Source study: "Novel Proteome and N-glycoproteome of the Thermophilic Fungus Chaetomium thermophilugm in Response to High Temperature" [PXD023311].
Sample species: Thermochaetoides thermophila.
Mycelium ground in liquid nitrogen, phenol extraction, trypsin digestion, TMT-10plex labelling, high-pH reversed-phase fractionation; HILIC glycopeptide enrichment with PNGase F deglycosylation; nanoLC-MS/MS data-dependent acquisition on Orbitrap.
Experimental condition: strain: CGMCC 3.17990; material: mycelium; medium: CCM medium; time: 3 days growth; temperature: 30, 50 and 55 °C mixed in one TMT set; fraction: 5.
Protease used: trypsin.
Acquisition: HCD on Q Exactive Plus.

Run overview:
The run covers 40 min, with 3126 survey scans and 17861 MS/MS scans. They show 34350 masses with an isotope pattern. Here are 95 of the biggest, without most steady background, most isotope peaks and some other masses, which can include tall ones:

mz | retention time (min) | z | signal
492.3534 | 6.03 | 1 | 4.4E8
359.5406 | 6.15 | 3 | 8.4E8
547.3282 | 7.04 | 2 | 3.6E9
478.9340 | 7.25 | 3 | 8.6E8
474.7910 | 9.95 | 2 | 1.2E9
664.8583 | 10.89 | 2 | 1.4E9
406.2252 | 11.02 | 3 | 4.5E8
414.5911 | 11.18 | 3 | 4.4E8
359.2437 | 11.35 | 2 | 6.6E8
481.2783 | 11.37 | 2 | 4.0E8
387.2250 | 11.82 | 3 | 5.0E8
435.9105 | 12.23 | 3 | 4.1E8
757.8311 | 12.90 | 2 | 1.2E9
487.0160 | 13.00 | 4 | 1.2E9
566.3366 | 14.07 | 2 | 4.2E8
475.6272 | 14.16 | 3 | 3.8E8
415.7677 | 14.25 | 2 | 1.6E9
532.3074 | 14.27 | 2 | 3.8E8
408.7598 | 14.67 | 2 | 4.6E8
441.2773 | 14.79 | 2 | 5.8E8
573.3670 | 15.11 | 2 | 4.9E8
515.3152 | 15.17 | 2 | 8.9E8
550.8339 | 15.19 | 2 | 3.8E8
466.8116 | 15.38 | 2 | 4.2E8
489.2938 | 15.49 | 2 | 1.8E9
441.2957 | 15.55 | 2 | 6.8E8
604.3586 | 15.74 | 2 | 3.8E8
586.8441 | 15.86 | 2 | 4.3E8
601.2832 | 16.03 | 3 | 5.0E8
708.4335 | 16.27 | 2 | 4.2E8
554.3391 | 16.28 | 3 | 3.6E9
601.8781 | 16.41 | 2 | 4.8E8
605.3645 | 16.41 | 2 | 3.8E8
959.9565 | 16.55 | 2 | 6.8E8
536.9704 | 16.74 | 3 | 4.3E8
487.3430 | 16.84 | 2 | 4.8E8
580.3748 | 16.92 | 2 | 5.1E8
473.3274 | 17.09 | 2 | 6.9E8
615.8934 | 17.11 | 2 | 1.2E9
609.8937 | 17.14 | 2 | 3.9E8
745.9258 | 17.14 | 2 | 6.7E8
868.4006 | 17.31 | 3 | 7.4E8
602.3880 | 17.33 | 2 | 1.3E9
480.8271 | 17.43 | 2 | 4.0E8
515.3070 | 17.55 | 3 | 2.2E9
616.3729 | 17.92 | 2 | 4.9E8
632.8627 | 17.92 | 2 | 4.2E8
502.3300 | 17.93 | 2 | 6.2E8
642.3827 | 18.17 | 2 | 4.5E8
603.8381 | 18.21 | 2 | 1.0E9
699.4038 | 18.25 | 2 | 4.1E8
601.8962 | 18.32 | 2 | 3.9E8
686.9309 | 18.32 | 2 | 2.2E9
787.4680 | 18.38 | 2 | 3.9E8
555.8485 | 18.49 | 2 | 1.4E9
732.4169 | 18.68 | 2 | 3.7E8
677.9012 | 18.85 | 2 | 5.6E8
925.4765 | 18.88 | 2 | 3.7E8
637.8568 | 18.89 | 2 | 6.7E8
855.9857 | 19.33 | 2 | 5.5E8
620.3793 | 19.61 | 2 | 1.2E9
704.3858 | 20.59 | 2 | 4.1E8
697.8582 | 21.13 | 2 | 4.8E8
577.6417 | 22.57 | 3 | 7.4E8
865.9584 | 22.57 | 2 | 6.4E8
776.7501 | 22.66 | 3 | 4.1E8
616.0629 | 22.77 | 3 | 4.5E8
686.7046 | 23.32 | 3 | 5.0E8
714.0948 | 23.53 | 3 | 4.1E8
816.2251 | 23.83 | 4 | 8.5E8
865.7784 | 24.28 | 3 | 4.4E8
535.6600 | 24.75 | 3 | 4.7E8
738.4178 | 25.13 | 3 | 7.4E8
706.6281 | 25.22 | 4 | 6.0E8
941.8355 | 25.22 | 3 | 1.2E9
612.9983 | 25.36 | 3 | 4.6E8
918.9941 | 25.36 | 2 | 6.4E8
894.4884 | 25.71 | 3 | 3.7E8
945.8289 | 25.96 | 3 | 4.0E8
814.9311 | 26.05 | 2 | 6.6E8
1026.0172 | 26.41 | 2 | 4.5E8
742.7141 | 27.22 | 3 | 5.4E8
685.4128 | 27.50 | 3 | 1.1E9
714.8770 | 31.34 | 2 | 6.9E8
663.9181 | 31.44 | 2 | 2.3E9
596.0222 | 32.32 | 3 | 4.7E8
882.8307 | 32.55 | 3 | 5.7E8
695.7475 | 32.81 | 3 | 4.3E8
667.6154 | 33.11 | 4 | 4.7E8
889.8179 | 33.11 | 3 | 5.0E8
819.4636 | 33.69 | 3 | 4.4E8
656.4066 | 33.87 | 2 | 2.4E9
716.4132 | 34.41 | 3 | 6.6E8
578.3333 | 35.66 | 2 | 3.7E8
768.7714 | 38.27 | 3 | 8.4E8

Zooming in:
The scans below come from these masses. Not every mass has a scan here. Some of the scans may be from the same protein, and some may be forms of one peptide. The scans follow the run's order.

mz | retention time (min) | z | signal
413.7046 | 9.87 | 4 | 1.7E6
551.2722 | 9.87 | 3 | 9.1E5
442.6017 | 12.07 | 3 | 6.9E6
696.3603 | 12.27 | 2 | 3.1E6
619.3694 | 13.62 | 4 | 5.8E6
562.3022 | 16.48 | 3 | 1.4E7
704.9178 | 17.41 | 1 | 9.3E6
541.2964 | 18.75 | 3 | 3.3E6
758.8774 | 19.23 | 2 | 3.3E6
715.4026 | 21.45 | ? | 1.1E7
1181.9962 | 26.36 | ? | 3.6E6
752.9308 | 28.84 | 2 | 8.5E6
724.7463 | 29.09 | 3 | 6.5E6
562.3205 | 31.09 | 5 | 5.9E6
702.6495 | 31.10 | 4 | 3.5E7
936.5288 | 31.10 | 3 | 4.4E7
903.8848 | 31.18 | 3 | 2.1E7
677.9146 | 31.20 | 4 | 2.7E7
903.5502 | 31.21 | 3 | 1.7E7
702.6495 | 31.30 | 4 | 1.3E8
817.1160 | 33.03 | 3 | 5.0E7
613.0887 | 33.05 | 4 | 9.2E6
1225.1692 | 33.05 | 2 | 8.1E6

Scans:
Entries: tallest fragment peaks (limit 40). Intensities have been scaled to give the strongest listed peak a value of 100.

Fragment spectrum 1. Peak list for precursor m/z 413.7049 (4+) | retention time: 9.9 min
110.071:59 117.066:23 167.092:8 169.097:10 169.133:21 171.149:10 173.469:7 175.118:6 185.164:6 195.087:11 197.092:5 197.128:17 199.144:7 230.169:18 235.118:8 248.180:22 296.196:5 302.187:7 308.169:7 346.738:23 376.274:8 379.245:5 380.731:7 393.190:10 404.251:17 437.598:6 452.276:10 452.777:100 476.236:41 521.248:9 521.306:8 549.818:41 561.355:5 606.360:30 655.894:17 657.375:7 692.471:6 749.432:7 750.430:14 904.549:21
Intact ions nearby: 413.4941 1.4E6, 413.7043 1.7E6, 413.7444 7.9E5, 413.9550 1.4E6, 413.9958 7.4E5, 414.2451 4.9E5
First choice: [+229.1629]-MDPHGLNHQMSR (very likely, 90%)
Annotated peaks: immonium H (110.071); y1 (175.118); intact tag (230.169); y3 (393.190); b2 (476.236); y4 (521.248)

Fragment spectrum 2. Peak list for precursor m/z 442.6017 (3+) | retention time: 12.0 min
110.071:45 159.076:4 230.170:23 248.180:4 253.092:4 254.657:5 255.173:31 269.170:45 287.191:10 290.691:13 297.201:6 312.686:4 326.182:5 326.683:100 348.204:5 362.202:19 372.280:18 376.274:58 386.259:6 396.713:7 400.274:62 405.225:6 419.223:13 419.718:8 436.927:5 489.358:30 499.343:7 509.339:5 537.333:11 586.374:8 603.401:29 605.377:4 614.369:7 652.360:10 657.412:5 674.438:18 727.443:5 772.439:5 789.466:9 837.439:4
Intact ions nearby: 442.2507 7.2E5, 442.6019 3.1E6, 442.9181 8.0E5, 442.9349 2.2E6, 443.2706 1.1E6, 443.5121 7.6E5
First choice: [+229.1629]-GLHDANLK[+229.1629] (near certain, 99%)
Annotated peaks: immonium H (110.071); intact tag (230.170); internal-HD (253.092); b3²⁺ (269.170); b1 (287.191); b4²⁺ (326.683); b5²⁺ (362.202); a2 (372.280); y1 (376.274); b2 (400.274); b6²⁺ (419.223); precursor-NH3³⁺ (436.927); y2 (489.358); a3 (509.339); b3 (537.333); y3-NH3 (586.374); y3 (603.401); b4 (652.360); y4-NH3 (657.412); y4 (674.438); y5-NH3 (772.439); y5 (789.466); b6 (837.439)

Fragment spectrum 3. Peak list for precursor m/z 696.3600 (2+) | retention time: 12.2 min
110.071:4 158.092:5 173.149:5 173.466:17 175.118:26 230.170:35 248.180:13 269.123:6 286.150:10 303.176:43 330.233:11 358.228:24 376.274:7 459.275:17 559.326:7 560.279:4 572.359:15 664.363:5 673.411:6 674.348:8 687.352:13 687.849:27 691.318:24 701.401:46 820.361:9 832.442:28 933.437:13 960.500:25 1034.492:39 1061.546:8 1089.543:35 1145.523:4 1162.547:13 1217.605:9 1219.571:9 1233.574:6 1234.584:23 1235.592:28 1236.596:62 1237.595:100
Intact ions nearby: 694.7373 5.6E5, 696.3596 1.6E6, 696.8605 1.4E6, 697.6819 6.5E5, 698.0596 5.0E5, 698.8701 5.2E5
First choice: [+229.1629]-QTLEMQEQR (near certain, 99%)
Annotated peaks: y1-NH3 (158.092); y1 (175.118); intact tag (230.170); y2-NH3 (286.150); y2 (303.176); a1 (330.233); b1 (358.228); b2 (459.275); y4 (560.279); b3 (572.359); a4 (673.411); precursor-H2O²⁺ (687.352); precursor-NH3²⁺ (687.849); y5 (691.318); b4 (701.401); y6 (820.361); b5 (832.442); y7 (933.437); b6 (960.500); y8 (1034.492); a7 (1061.546); b7 (1089.543); b8 (1217.605)

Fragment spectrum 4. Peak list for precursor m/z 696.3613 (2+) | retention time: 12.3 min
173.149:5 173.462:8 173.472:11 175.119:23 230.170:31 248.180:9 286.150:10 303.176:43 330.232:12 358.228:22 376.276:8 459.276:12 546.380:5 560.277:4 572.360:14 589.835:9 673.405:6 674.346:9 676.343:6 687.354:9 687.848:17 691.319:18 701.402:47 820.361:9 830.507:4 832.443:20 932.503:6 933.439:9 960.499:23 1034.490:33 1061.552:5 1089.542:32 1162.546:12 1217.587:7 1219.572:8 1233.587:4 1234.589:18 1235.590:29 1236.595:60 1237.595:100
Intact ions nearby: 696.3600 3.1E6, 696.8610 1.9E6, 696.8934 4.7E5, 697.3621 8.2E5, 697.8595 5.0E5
The same precursor as scan 3 and at about the same time. The peaks in common include that scan's b7, y1, y2, y4, y5, y6, y7 and y8.
First choice: [+229.1629]-QTLEMQEQR (near certain, 99%)
Annotated peaks: y1 (175.119); intact tag (230.170); y2-NH3 (286.150); y2 (303.176); a1 (330.232); b1 (358.228); b2 (459.276); y4 (560.277); b3 (572.360); a4 (673.405); precursor-H2O²⁺ (687.354); precursor-NH3²⁺ (687.848); y5 (691.319); b4 (701.402); y6 (820.361); b5 (832.443); a6 (932.503); y7 (933.439); b6 (960.499); y8 (1034.490); a7 (1061.552); b7 (1089.542)

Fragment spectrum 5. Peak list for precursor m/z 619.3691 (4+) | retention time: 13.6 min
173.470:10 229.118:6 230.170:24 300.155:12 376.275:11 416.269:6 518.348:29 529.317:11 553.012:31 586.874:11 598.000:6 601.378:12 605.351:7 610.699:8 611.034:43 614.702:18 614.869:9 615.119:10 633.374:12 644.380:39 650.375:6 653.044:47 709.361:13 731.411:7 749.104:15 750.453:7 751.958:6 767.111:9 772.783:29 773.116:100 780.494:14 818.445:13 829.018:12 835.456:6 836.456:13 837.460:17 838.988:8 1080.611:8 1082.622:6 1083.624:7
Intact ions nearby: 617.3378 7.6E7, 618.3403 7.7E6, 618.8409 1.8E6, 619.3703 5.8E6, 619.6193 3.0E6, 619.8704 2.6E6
First choice: [+229.1629]-SVLDSSPPK[+229.1629]K[+229.1629]DDAAK[+229.1629] (near certain, 99%)
Annotated peaks: internal-LD (229.118); intact tag (230.170); y1 (376.275); b2 (416.269); y3 (518.348); y9³⁺ (553.012); y11³⁺ (611.034); b11³⁺ (614.702); precursor-H2O⁴⁺ (614.869); precursor-NH3⁴⁺ (615.119); y4 (633.374); b4 (644.380); b12³⁺ (653.044); b5 (731.411); y8²⁺ (780.494); b6 (818.445); y9²⁺ (829.018)

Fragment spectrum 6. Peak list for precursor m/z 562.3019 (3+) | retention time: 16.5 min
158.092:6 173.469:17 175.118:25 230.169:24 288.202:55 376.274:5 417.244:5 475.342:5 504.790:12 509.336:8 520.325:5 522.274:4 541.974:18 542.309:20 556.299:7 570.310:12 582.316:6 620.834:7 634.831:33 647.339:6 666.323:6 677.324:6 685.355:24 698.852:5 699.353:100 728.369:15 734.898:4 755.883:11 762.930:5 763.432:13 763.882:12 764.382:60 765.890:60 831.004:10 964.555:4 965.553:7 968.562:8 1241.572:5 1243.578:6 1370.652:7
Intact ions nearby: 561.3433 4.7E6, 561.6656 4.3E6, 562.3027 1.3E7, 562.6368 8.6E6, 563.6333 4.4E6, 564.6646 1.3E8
First choice: [+229.1629]-YEK[+229.1629]EMEEIR (near certain, 99%)
Annotated peaks: y1-NH3 (158.092); y1 (175.118); intact tag (230.169); y2 (288.202); y3 (417.244); b4²⁺ (504.790); b2 (522.274); precursor-H2O³⁺ (556.299); b5²⁺ (570.310); y7²⁺ (582.316); b6²⁺ (634.831); y5 (677.324); b7²⁺ (699.353)

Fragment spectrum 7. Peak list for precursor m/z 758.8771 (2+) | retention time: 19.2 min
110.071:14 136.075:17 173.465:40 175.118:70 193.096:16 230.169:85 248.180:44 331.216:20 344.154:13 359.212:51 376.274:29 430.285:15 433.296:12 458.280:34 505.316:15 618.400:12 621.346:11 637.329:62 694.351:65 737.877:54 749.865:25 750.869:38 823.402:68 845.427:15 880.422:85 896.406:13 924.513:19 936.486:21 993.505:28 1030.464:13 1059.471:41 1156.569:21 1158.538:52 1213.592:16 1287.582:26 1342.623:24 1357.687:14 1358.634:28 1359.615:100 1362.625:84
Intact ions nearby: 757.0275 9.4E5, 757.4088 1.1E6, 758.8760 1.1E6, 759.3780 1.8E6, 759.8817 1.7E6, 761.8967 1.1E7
First choice: [+229.1629]-EVYSD[+57.0215]LYGER (likely, 65%) or [+229.1629]-EVYSDLYGE[+57.0215]R (long shot, 5%)
Annotated peaks for the leading candidate: immonium Y (136.075); y1 (175.118); intact tag (230.169); a1 (331.216); y3-NH3 (344.154); b1 (359.212); a2 (430.285); b2 (458.280); b3 (621.346); y5 (637.329); precursor-H2O²⁺ (749.865); b5 (880.422); y7 (896.406); b6 (993.505); y8 (1059.471); b7 (1156.569); y9 (1158.538); b8 (1213.592); b9 (1342.623)

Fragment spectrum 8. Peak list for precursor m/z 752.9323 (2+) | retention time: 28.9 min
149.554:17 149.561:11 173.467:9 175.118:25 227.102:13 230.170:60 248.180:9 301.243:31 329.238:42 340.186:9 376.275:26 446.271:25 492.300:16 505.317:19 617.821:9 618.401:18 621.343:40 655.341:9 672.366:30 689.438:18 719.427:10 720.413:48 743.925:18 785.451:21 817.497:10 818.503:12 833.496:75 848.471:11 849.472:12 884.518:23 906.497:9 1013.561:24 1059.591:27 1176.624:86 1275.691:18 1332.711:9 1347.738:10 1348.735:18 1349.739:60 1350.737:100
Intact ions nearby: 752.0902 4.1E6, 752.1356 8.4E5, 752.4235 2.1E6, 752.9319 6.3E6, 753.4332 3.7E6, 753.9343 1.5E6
First choice: [+229.1629]-VYEVLPELASR (near certain, 99%)
Annotated peaks: y1 (175.118); internal-PE (227.102); intact tag (230.170); a1 (301.243); b1 (329.238); internal-LPE (340.186); y4 (446.271); b2 (492.300); b3 (621.343); y6-NH3 (655.341); y6 (672.366); b4 (720.413); precursor-H2O²⁺ (743.925); y7 (785.451); b5 (833.496); y8 (884.518); y9 (1013.561); b7 (1059.591); y10 (1176.624)
Probable co-eluting peptide: [+229.1629]-IQTFEGSGTTAIQALEK[+229.1629] [z=3] - y1 (376.275); y2 (505.317); y3 (618.401); y4 (689.438); b4 (719.427); y5 (817.497); b5 (848.471)

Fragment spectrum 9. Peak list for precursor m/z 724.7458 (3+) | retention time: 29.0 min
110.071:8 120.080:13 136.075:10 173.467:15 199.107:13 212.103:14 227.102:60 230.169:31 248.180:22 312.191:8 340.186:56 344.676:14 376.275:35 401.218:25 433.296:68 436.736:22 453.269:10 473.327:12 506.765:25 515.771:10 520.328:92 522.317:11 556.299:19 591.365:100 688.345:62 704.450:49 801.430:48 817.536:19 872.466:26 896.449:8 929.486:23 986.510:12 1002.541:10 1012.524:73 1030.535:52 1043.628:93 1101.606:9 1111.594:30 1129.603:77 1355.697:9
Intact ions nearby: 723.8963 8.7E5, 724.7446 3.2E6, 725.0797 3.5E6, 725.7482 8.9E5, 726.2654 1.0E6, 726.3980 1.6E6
First choice: [+229.1629]-TNQDLAGTVPELLASGK[+229.1629] (near certain, 99%)
Annotated peaks: internal-PE-CO (199.107); internal-PE (227.102); intact tag (230.169); internal-PEL (340.186); y1 (376.275); y2 (433.296); internal-PELL (453.269); y3 (520.328); y8²⁺ (522.317); y4 (591.365); b4 (688.345); y5 (704.450); b5 (801.430); y6 (817.536); b6 (872.466); b7 (929.486); a8 (1002.541); b8-H2O (1012.524); b8 (1030.535); y8 (1043.628); a9 (1101.606); b9-H2O (1111.594); b9 (1129.603); b11 (1355.697)

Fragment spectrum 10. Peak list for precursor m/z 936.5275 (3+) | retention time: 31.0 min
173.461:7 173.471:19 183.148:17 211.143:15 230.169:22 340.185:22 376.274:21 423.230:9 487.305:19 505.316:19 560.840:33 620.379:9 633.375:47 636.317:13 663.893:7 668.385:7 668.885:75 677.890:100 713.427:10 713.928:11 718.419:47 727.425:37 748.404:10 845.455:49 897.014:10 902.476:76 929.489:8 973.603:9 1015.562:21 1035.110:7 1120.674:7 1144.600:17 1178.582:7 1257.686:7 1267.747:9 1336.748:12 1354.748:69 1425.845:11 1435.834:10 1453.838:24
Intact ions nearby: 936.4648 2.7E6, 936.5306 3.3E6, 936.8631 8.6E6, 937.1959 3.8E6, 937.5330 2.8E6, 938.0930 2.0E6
First choice: [+229.1629]-K[+229.1629]TGVEFFSVPIELGPN[+0.9840]GAEK[+229.1629] (near certain, 99%)
Annotated peaks: internal-PI-CO (183.148); internal-PI (211.143); intact tag (230.169); internal-PIE (340.185); y1 (376.274); y6²⁺ (423.230); b5²⁺ (487.305); y2 (505.316); b6²⁺ (560.840); y4 (633.375); b8-H2O²⁺ (668.885); b8²⁺ (677.890); b9-H2O²⁺ (718.419); b9²⁺ (727.425); y5 (748.404); y6 (845.455); b12²⁺ (897.014); y7 (902.476); b5 (973.603); y8 (1015.562); b6 (1120.674); y9 (1144.600); y10 (1257.686); b7 (1267.747); y11 (1354.748); a9 (1425.845); b9-H2O (1435.834); b9 (1453.838)

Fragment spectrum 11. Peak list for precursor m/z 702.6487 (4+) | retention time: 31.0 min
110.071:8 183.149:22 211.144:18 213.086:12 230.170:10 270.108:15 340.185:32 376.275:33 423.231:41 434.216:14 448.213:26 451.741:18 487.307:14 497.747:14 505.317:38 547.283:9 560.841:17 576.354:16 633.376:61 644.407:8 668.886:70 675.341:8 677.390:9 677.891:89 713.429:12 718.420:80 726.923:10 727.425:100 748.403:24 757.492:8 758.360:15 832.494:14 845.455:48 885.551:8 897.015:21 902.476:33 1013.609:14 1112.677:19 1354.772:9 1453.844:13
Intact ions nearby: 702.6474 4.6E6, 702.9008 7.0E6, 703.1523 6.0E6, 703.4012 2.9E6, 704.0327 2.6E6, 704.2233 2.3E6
Same neutral mass as scan 10, at another charge and at about the same time. Shared peaks include that scan's b12²⁺, y1, y2, y4, y5, y6, y6²⁺ and y7.
First choice: [+229.1629]-K[+229.1629]TGVEFFSVPIELGPN[+0.9840]GAEK[+229.1629] (near certain, 99%)
Annotated peaks: internal-PI-CO (183.149); internal-PI (211.144); internal-PN[+0.9840] (213.086); intact tag (230.170); internal-GPN[+0.9840] (270.108); internal-PIE (340.185); y1 (376.275); y6²⁺ (423.231); y7²⁺ (451.741); b5²⁺ (487.307); y2 (505.317); b6²⁺ (560.841); y3 (576.354); y4 (633.376); b8-H2O²⁺ (668.886); b8²⁺ (677.891); b9-H2O²⁺ (718.420); b9²⁺ (727.425); y5 (748.403); b11²⁺ (832.494); y6 (845.455); b12²⁺ (897.015); y7 (902.476); b8 (1354.772); b9 (1453.844)

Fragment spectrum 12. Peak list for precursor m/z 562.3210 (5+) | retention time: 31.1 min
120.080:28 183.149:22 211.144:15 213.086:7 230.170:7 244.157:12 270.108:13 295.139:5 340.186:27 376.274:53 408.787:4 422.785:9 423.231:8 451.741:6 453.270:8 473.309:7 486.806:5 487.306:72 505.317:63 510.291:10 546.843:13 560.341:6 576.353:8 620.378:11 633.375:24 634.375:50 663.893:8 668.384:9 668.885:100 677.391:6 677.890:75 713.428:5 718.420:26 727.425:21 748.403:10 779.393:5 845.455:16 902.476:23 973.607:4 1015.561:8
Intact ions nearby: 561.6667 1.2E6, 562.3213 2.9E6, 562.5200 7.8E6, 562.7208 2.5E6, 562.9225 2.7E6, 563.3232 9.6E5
The same neutral mass as scan 11, in a different charge state and at about the same time. Shared peaks include scan 11's y2, y3, y4, y5, y6, y6²⁺, y7 and y7²⁺.
First choice: [+229.1629]-K[+229.1629]TGVEFFSVPIELGPN[+0.9840]GAEK[+229.1629] (near certain, 99%)
Annotated peaks: immonium F (120.080); internal-PI-CO (183.149); internal-PI (211.144); internal-PN[+0.9840] (213.086); intact tag (230.170); y2-H2O²⁺ (244.157); internal-GPN[+0.9840] (270.108); internal-PIE (340.186); y1 (376.274); b4²⁺ (422.785); y6²⁺ (423.231); y7²⁺ (451.741); internal-PIEL (453.270); b5²⁺ (487.306); y2 (505.317); internal-PIELG (510.291); y3 (576.353); y4 (633.375); b7²⁺ (634.375); b8-H2O²⁺ (668.885); b8²⁺ (677.890); b9-H2O²⁺ (718.420); b9²⁺ (727.425); y5 (748.403); y6 (845.455); y7 (902.476); b5 (973.607); y8 (1015.561)

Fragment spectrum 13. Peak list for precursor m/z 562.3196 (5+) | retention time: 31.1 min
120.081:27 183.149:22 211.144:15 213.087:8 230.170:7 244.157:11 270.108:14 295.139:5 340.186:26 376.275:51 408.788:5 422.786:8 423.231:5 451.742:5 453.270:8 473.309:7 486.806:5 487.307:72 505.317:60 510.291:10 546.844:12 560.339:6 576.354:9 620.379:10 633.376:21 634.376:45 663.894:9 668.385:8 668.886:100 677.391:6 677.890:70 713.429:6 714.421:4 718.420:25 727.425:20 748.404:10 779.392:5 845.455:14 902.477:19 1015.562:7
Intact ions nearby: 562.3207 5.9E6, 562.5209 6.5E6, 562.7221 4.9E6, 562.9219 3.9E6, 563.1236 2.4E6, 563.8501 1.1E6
The same neutral mass as scan 10, at another charge and at about the same time. The peaks in common include scan 10's y1, y2, y4, y5, y6, y6²⁺, y7 and y8.
First choice: [+229.1629]-K[+229.1629]TGVEFFSVPIELGPN[+0.9840]GAEK[+229.1629] (near certain, 99%)
Annotated peaks: immonium F (120.081); internal-PI-CO (183.149); internal-PI (211.144); internal-PN[+0.9840] (213.087); intact tag (230.170); y2-H2O²⁺ (244.157); internal-GPN[+0.9840] (270.108); internal-PIE (340.186); y1 (376.275); b4²⁺ (422.786); y6²⁺ (423.231); y7²⁺ (451.742); internal-PIEL (453.270); b5²⁺ (487.307); y2 (505.317); internal-PIELG (510.291); y3 (576.354); y4 (633.376); b7²⁺ (634.376); b8-H2O²⁺ (668.886); b8²⁺ (677.890); b9-H2O²⁺ (718.420); b9²⁺ (727.425); y5 (748.404); y6 (845.455); y7 (902.477); y8 (1015.562)

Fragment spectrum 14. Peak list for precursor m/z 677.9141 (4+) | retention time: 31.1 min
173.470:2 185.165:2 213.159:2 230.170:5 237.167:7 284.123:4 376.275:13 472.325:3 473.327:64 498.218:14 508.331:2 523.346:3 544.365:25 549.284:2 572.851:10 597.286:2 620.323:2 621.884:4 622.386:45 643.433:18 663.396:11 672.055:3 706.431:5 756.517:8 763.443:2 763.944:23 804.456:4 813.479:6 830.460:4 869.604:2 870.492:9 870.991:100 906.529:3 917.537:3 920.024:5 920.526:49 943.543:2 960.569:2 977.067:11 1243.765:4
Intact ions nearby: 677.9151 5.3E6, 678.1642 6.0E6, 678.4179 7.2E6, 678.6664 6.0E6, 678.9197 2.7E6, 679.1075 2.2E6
First choice: [+229.1629]-DLTK[+229.1629]VEVPADVDVILVAPK[+229.1629] (near certain, 99%)
Annotated peaks: internal-VI-CO (185.165); internal-VI (213.159); intact tag (230.170); y2²⁺ (237.167); internal-PAD (284.123); y1 (376.275); y2 (473.327); internal-PADVD (498.218); b5²⁺ (508.331); y3 (544.365); b6²⁺ (572.851); internal-PADVDV (597.286); b7²⁺ (622.386); y4 (643.433); b9²⁺ (706.431); y5 (756.517); b10²⁺ (763.944); b11²⁺ (813.479); y6 (869.604); b12²⁺ (870.991); b13²⁺ (920.526); b14²⁺ (977.067); b7 (1243.765)

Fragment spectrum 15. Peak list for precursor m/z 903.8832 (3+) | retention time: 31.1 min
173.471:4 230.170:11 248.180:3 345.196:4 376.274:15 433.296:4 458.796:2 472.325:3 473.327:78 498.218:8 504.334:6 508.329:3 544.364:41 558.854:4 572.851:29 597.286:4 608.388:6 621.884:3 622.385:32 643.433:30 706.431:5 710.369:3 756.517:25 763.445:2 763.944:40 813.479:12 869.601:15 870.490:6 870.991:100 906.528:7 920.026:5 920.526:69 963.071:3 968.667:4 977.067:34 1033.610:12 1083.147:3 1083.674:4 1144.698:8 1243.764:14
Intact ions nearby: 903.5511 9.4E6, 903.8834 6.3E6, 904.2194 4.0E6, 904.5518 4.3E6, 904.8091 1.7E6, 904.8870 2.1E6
First choice: [+229.1629]-DLTK[+229.1629]VEVPADVDVILVAPK[+229.1629] as its M+1 isotope (near certain, 99%)
Annotated peaks: intact tag (230.170); b1 (345.196); y1 (376.274); b4²⁺ (458.796); y2 (473.327); internal-PADVD (498.218); b5²⁺ (508.329); y3 (544.364); b6²⁺ (572.851); internal-PADVDV (597.286); b7²⁺ (622.385); y4 (643.433); b9²⁺ (706.431); y5 (756.517); b10²⁺ (763.944); b11²⁺ (813.479); y6 (869.601); b12²⁺ (870.991); b13²⁺ (920.526); y7 (968.667); b14²⁺ (977.067); b15²⁺ (1033.610); b16²⁺ (1083.147); b6 (1144.698); b7 (1243.764)

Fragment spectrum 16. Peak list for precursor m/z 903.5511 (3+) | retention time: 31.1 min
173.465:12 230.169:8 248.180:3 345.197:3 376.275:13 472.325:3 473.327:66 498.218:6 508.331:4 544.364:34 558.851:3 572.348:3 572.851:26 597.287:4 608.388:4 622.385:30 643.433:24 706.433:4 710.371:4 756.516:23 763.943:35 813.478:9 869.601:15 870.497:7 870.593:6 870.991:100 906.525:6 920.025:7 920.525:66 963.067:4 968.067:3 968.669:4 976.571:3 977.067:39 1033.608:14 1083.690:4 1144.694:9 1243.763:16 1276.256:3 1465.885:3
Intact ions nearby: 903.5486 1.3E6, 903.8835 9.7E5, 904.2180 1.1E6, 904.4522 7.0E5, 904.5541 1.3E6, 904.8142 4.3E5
Same neutral mass as scan 14, at another charge and at about the same time. The peaks in common include that scan's b13²⁺, b14²⁺, y1, y2, y3, y4, y5 and y6.
First choice: [+229.1629]-DLTK[+229.1629]VEVPADVDVILVAPK[+229.1629] (near certain, 99%)
Annotated peaks: intact tag (230.169); b1 (345.197); y1 (376.275); y2 (473.327); internal-PADVD (498.218); b5²⁺ (508.331); y3 (544.364); b6²⁺ (572.851); internal-PADVDV (597.287); b7²⁺ (622.385); y4 (643.433); b9²⁺ (706.433); y5 (756.516); b10²⁺ (763.943); b11²⁺ (813.478); y6 (869.601); b12²⁺ (870.991); b13²⁺ (920.525); b14-H2O²⁺ (968.067); y7 (968.669); b14²⁺ (977.067); b15²⁺ (1033.608); y8 (1083.690); b6 (1144.694); b7 (1243.763); y12 (1465.885)

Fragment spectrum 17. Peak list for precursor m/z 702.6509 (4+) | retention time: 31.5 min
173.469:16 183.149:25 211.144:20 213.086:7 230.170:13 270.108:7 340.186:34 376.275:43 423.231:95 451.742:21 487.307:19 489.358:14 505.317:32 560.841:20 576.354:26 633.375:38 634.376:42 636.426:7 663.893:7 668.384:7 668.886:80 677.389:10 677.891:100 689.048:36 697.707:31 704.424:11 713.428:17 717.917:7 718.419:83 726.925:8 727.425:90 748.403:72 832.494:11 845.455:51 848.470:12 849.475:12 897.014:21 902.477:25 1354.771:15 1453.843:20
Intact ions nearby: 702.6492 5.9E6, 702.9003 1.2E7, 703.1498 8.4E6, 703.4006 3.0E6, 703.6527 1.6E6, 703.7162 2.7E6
The same neutral mass as scan 12, at another charge and at about the same time. Shared peaks include scan 12's y2, y3, y4, y5, y6, y6²⁺, y7 and y7²⁺.
First choice: [+229.1629]-K[+229.1629]TGVEFFSVPIELGPN[+0.9840]GAEK[+229.1629] (near certain, 99%)
Annotated peaks: internal-PI-CO (183.149); internal-PI (211.144); internal-PN[+0.9840] (213.086); intact tag (230.170); internal-GPN[+0.9840] (270.108); internal-PIE (340.186); y1 (376.275); y6²⁺ (423.231); y7²⁺ (451.742); b5²⁺ (487.307); y2 (505.317); b6²⁺ (560.841); y3 (576.354); y4 (633.375); b7²⁺ (634.376); b8-H2O²⁺ (668.886); b8²⁺ (677.891); b9-H2O²⁺ (718.419); b9²⁺ (727.425); y5 (748.403); b11²⁺ (832.494); y6 (845.455); b12²⁺ (897.014); y7 (902.477); b8 (1354.771); b9 (1453.843)

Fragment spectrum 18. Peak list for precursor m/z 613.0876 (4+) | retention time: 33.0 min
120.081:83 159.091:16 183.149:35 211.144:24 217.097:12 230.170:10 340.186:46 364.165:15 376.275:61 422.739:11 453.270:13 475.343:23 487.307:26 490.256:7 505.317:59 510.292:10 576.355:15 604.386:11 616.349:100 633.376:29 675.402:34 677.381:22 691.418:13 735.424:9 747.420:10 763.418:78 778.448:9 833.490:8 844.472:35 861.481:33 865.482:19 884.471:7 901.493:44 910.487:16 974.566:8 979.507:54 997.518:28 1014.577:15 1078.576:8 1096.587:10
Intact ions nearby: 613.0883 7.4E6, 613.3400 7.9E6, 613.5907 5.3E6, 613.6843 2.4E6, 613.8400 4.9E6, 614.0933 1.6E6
Against scan 10, this peptide measures about 358.24 Da lighter. Recurring here: scan 10's y1, y2 and y4.
First choice: [+229.1629]-TGVEFFSVPIELGPNGAEK[+229.1629] (near certain, 99%)
Annotated peaks: immonium F (120.081); internal-PI-CO (183.149); internal-PI (211.144); intact tag (230.170); internal-PIE (340.186); y1 (376.275); y6²⁺ (422.739); internal-PIEL (453.270); b3 (487.307); y2 (505.317); internal-PIELG (510.292); y3 (576.355); b4 (616.349); y4 (633.376); y11²⁺ (677.381); a5 (735.424); y5 (747.420); b5 (763.418); y6 (844.472); y7-NH3 (884.471); y7 (901.493); b6 (910.487); b7-H2O (979.507); b7 (997.518); y8 (1014.577); b8-H2O (1078.576); b8 (1096.587)
Probable co-eluting peptide: [+229.1629]-LGAFGWLSSSEVK[+229.1629] [z=3] - y2 (475.343); y3 (604.386); b5 (675.402); y4 (691.418); y5 (778.448); b6 (861.481); y6 (865.482); b7 (974.566)

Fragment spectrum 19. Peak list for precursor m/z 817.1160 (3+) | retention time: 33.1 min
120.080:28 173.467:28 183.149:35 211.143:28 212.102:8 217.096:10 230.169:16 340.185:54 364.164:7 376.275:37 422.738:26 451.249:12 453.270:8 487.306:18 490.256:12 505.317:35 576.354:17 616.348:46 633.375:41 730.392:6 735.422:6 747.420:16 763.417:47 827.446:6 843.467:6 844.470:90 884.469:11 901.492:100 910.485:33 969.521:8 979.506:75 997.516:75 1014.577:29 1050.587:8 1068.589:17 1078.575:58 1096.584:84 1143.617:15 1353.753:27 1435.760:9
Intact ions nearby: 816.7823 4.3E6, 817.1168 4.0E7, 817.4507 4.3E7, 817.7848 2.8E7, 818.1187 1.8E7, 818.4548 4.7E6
Same neutral mass as scan 18, at another charge and at about the same time. The peaks in common include scan 18's y2, y3, y4, y5, y6, y6²⁺, y7 and y8.
First choice: [+229.1629]-TGVEFFSVPIELGPNGAEK[+229.1629] (near certain, 99%)
Annotated peaks: immonium F (120.080); internal-PI-CO (183.149); internal-PI (211.143); internal-PN (212.102); intact tag (230.169); internal-PIE (340.185); y1 (376.275); y6²⁺ (422.738); y7²⁺ (451.249); internal-PIEL (453.270); b3 (487.306); y2 (505.317); y3 (576.354); b4 (616.348); y4 (633.375); y5-NH3 (730.392); a5 (735.422); y5 (747.420); b5 (763.417); y6-NH3 (827.446); y6 (844.470); y7-NH3 (884.469); y7 (901.492); b6 (910.485); a7 (969.521); b7-H2O (979.506); b7 (997.516); y8 (1014.577); a8 (1068.589); b8-H2O (1078.575); b8 (1096.584); y9 (1143.617); y11 (1353.753); b11 (1435.760)

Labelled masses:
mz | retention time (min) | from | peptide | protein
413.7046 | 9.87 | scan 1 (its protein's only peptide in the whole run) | [+229.1629]-MDPHGLNHQMSR | DUF8032 domain-containing protein (G0S1L0) (rests on one peptide)
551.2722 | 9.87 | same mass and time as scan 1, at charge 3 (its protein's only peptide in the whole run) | [+229.1629]-MDPHGLNHQMSR | DUF8032 domain-containing protein (G0S1L0) (rests on one peptide)
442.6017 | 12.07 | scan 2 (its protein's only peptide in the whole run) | [+229.1629]-GLHDANLK[+229.1629] | Alpha-1,3-glucosyltransferase (G0SCK2) (rests on one peptide)
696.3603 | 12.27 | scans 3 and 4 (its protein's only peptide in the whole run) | [+229.1629]-QTLEMQEQR | Uncharacterized protein (G0RYC7) (rests on one peptide)
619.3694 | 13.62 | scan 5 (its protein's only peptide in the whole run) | [+229.1629]-SVLDSSPPK[+229.1629]K[+229.1629]DDAAK[+229.1629] | THUMP domain-containing protein (G0SB11) (rests on one peptide)
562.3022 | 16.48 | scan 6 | [+229.1629]-YEK[+229.1629]EMEEIR | Ketol-acid reductoisomerase, mitochondrial (G0SDG3)
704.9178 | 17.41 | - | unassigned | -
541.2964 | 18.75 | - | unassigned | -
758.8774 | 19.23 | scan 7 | [+229.1629]-EVYSD[+57.0215]LYGER (uncertain) | Ketol-acid reductoisomerase, mitochondrial (G0SDG3), if the peptide is right
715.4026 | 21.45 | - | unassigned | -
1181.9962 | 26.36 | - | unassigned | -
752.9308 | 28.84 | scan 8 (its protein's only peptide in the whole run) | [+229.1629]-VYEVLPELASR | chitinase (G0S2M6) (rests on one peptide)
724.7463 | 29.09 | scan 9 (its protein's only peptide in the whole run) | [+229.1629]-TNQDLAGTVPELLASGK[+229.1629] | Protein BCP1 (G0S6D3) (rests on one peptide)
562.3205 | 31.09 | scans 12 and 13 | [+229.1629]-K[+229.1629]TGVEFFSVPIELGPN[+0.9840]GAEK[+229.1629] | Malate dehydrogenase (G0SHJ7)
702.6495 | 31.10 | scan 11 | [+229.1629]-K[+229.1629]TGVEFFSVPIELGPN[+0.9840]GAEK[+229.1629] | Malate dehydrogenase (G0SHJ7)
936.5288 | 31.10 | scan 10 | [+229.1629]-K[+229.1629]TGVEFFSVPIELGPN[+0.9840]GAEK[+229.1629] | Malate dehydrogenase (G0SHJ7)
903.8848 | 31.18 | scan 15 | [+229.1629]-DLTK[+229.1629]VEVPADVDVILVAPK[+229.1629] as its M+1 isotope | Ketol-acid reductoisomerase, mitochondrial (G0SDG3)
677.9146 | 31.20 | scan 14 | [+229.1629]-DLTK[+229.1629]VEVPADVDVILVAPK[+229.1629] | Ketol-acid reductoisomerase, mitochondrial (G0SDG3)
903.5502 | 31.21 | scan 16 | [+229.1629]-DLTK[+229.1629]VEVPADVDVILVAPK[+229.1629] | Ketol-acid reductoisomerase, mitochondrial (G0SDG3)
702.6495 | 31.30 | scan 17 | [+229.1629]-K[+229.1629]TGVEFFSVPIELGPN[+0.9840]GAEK[+229.1629] | Malate dehydrogenase (G0SHJ7)
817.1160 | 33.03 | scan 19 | [+229.1629]-TGVEFFSVPIELGPNGAEK[+229.1629] | Malate dehydrogenase (G0SHJ7)
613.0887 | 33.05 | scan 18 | [+229.1629]-TGVEFFSVPIELGPNGAEK[+229.1629] | Malate dehydrogenase (G0SHJ7)
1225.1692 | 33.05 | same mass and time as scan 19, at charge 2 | [+229.1629]-TGVEFFSVPIELGPNGAEK[+229.1629] | Malate dehydrogenase (G0SHJ7)

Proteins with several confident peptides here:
- Scans 6, 14, 15 and 16: 2 peptides of Ketol-acid reductoisomerase, mitochondrial (CTHT_0051680, G0SDG3, Chaetomium thermophilum). These scans cover residues 188-206 and 377-385 of its 405 residues. Scan 7 may belong here too.
- Scans 10, 11, 12, 13, 17, 18 and 19: 2 peptides of Malate dehydrogenase (CTHT_0070260, G0SHJ7, Chaetomium thermophilum). These scans cover residues 271-290 of its 330 residues.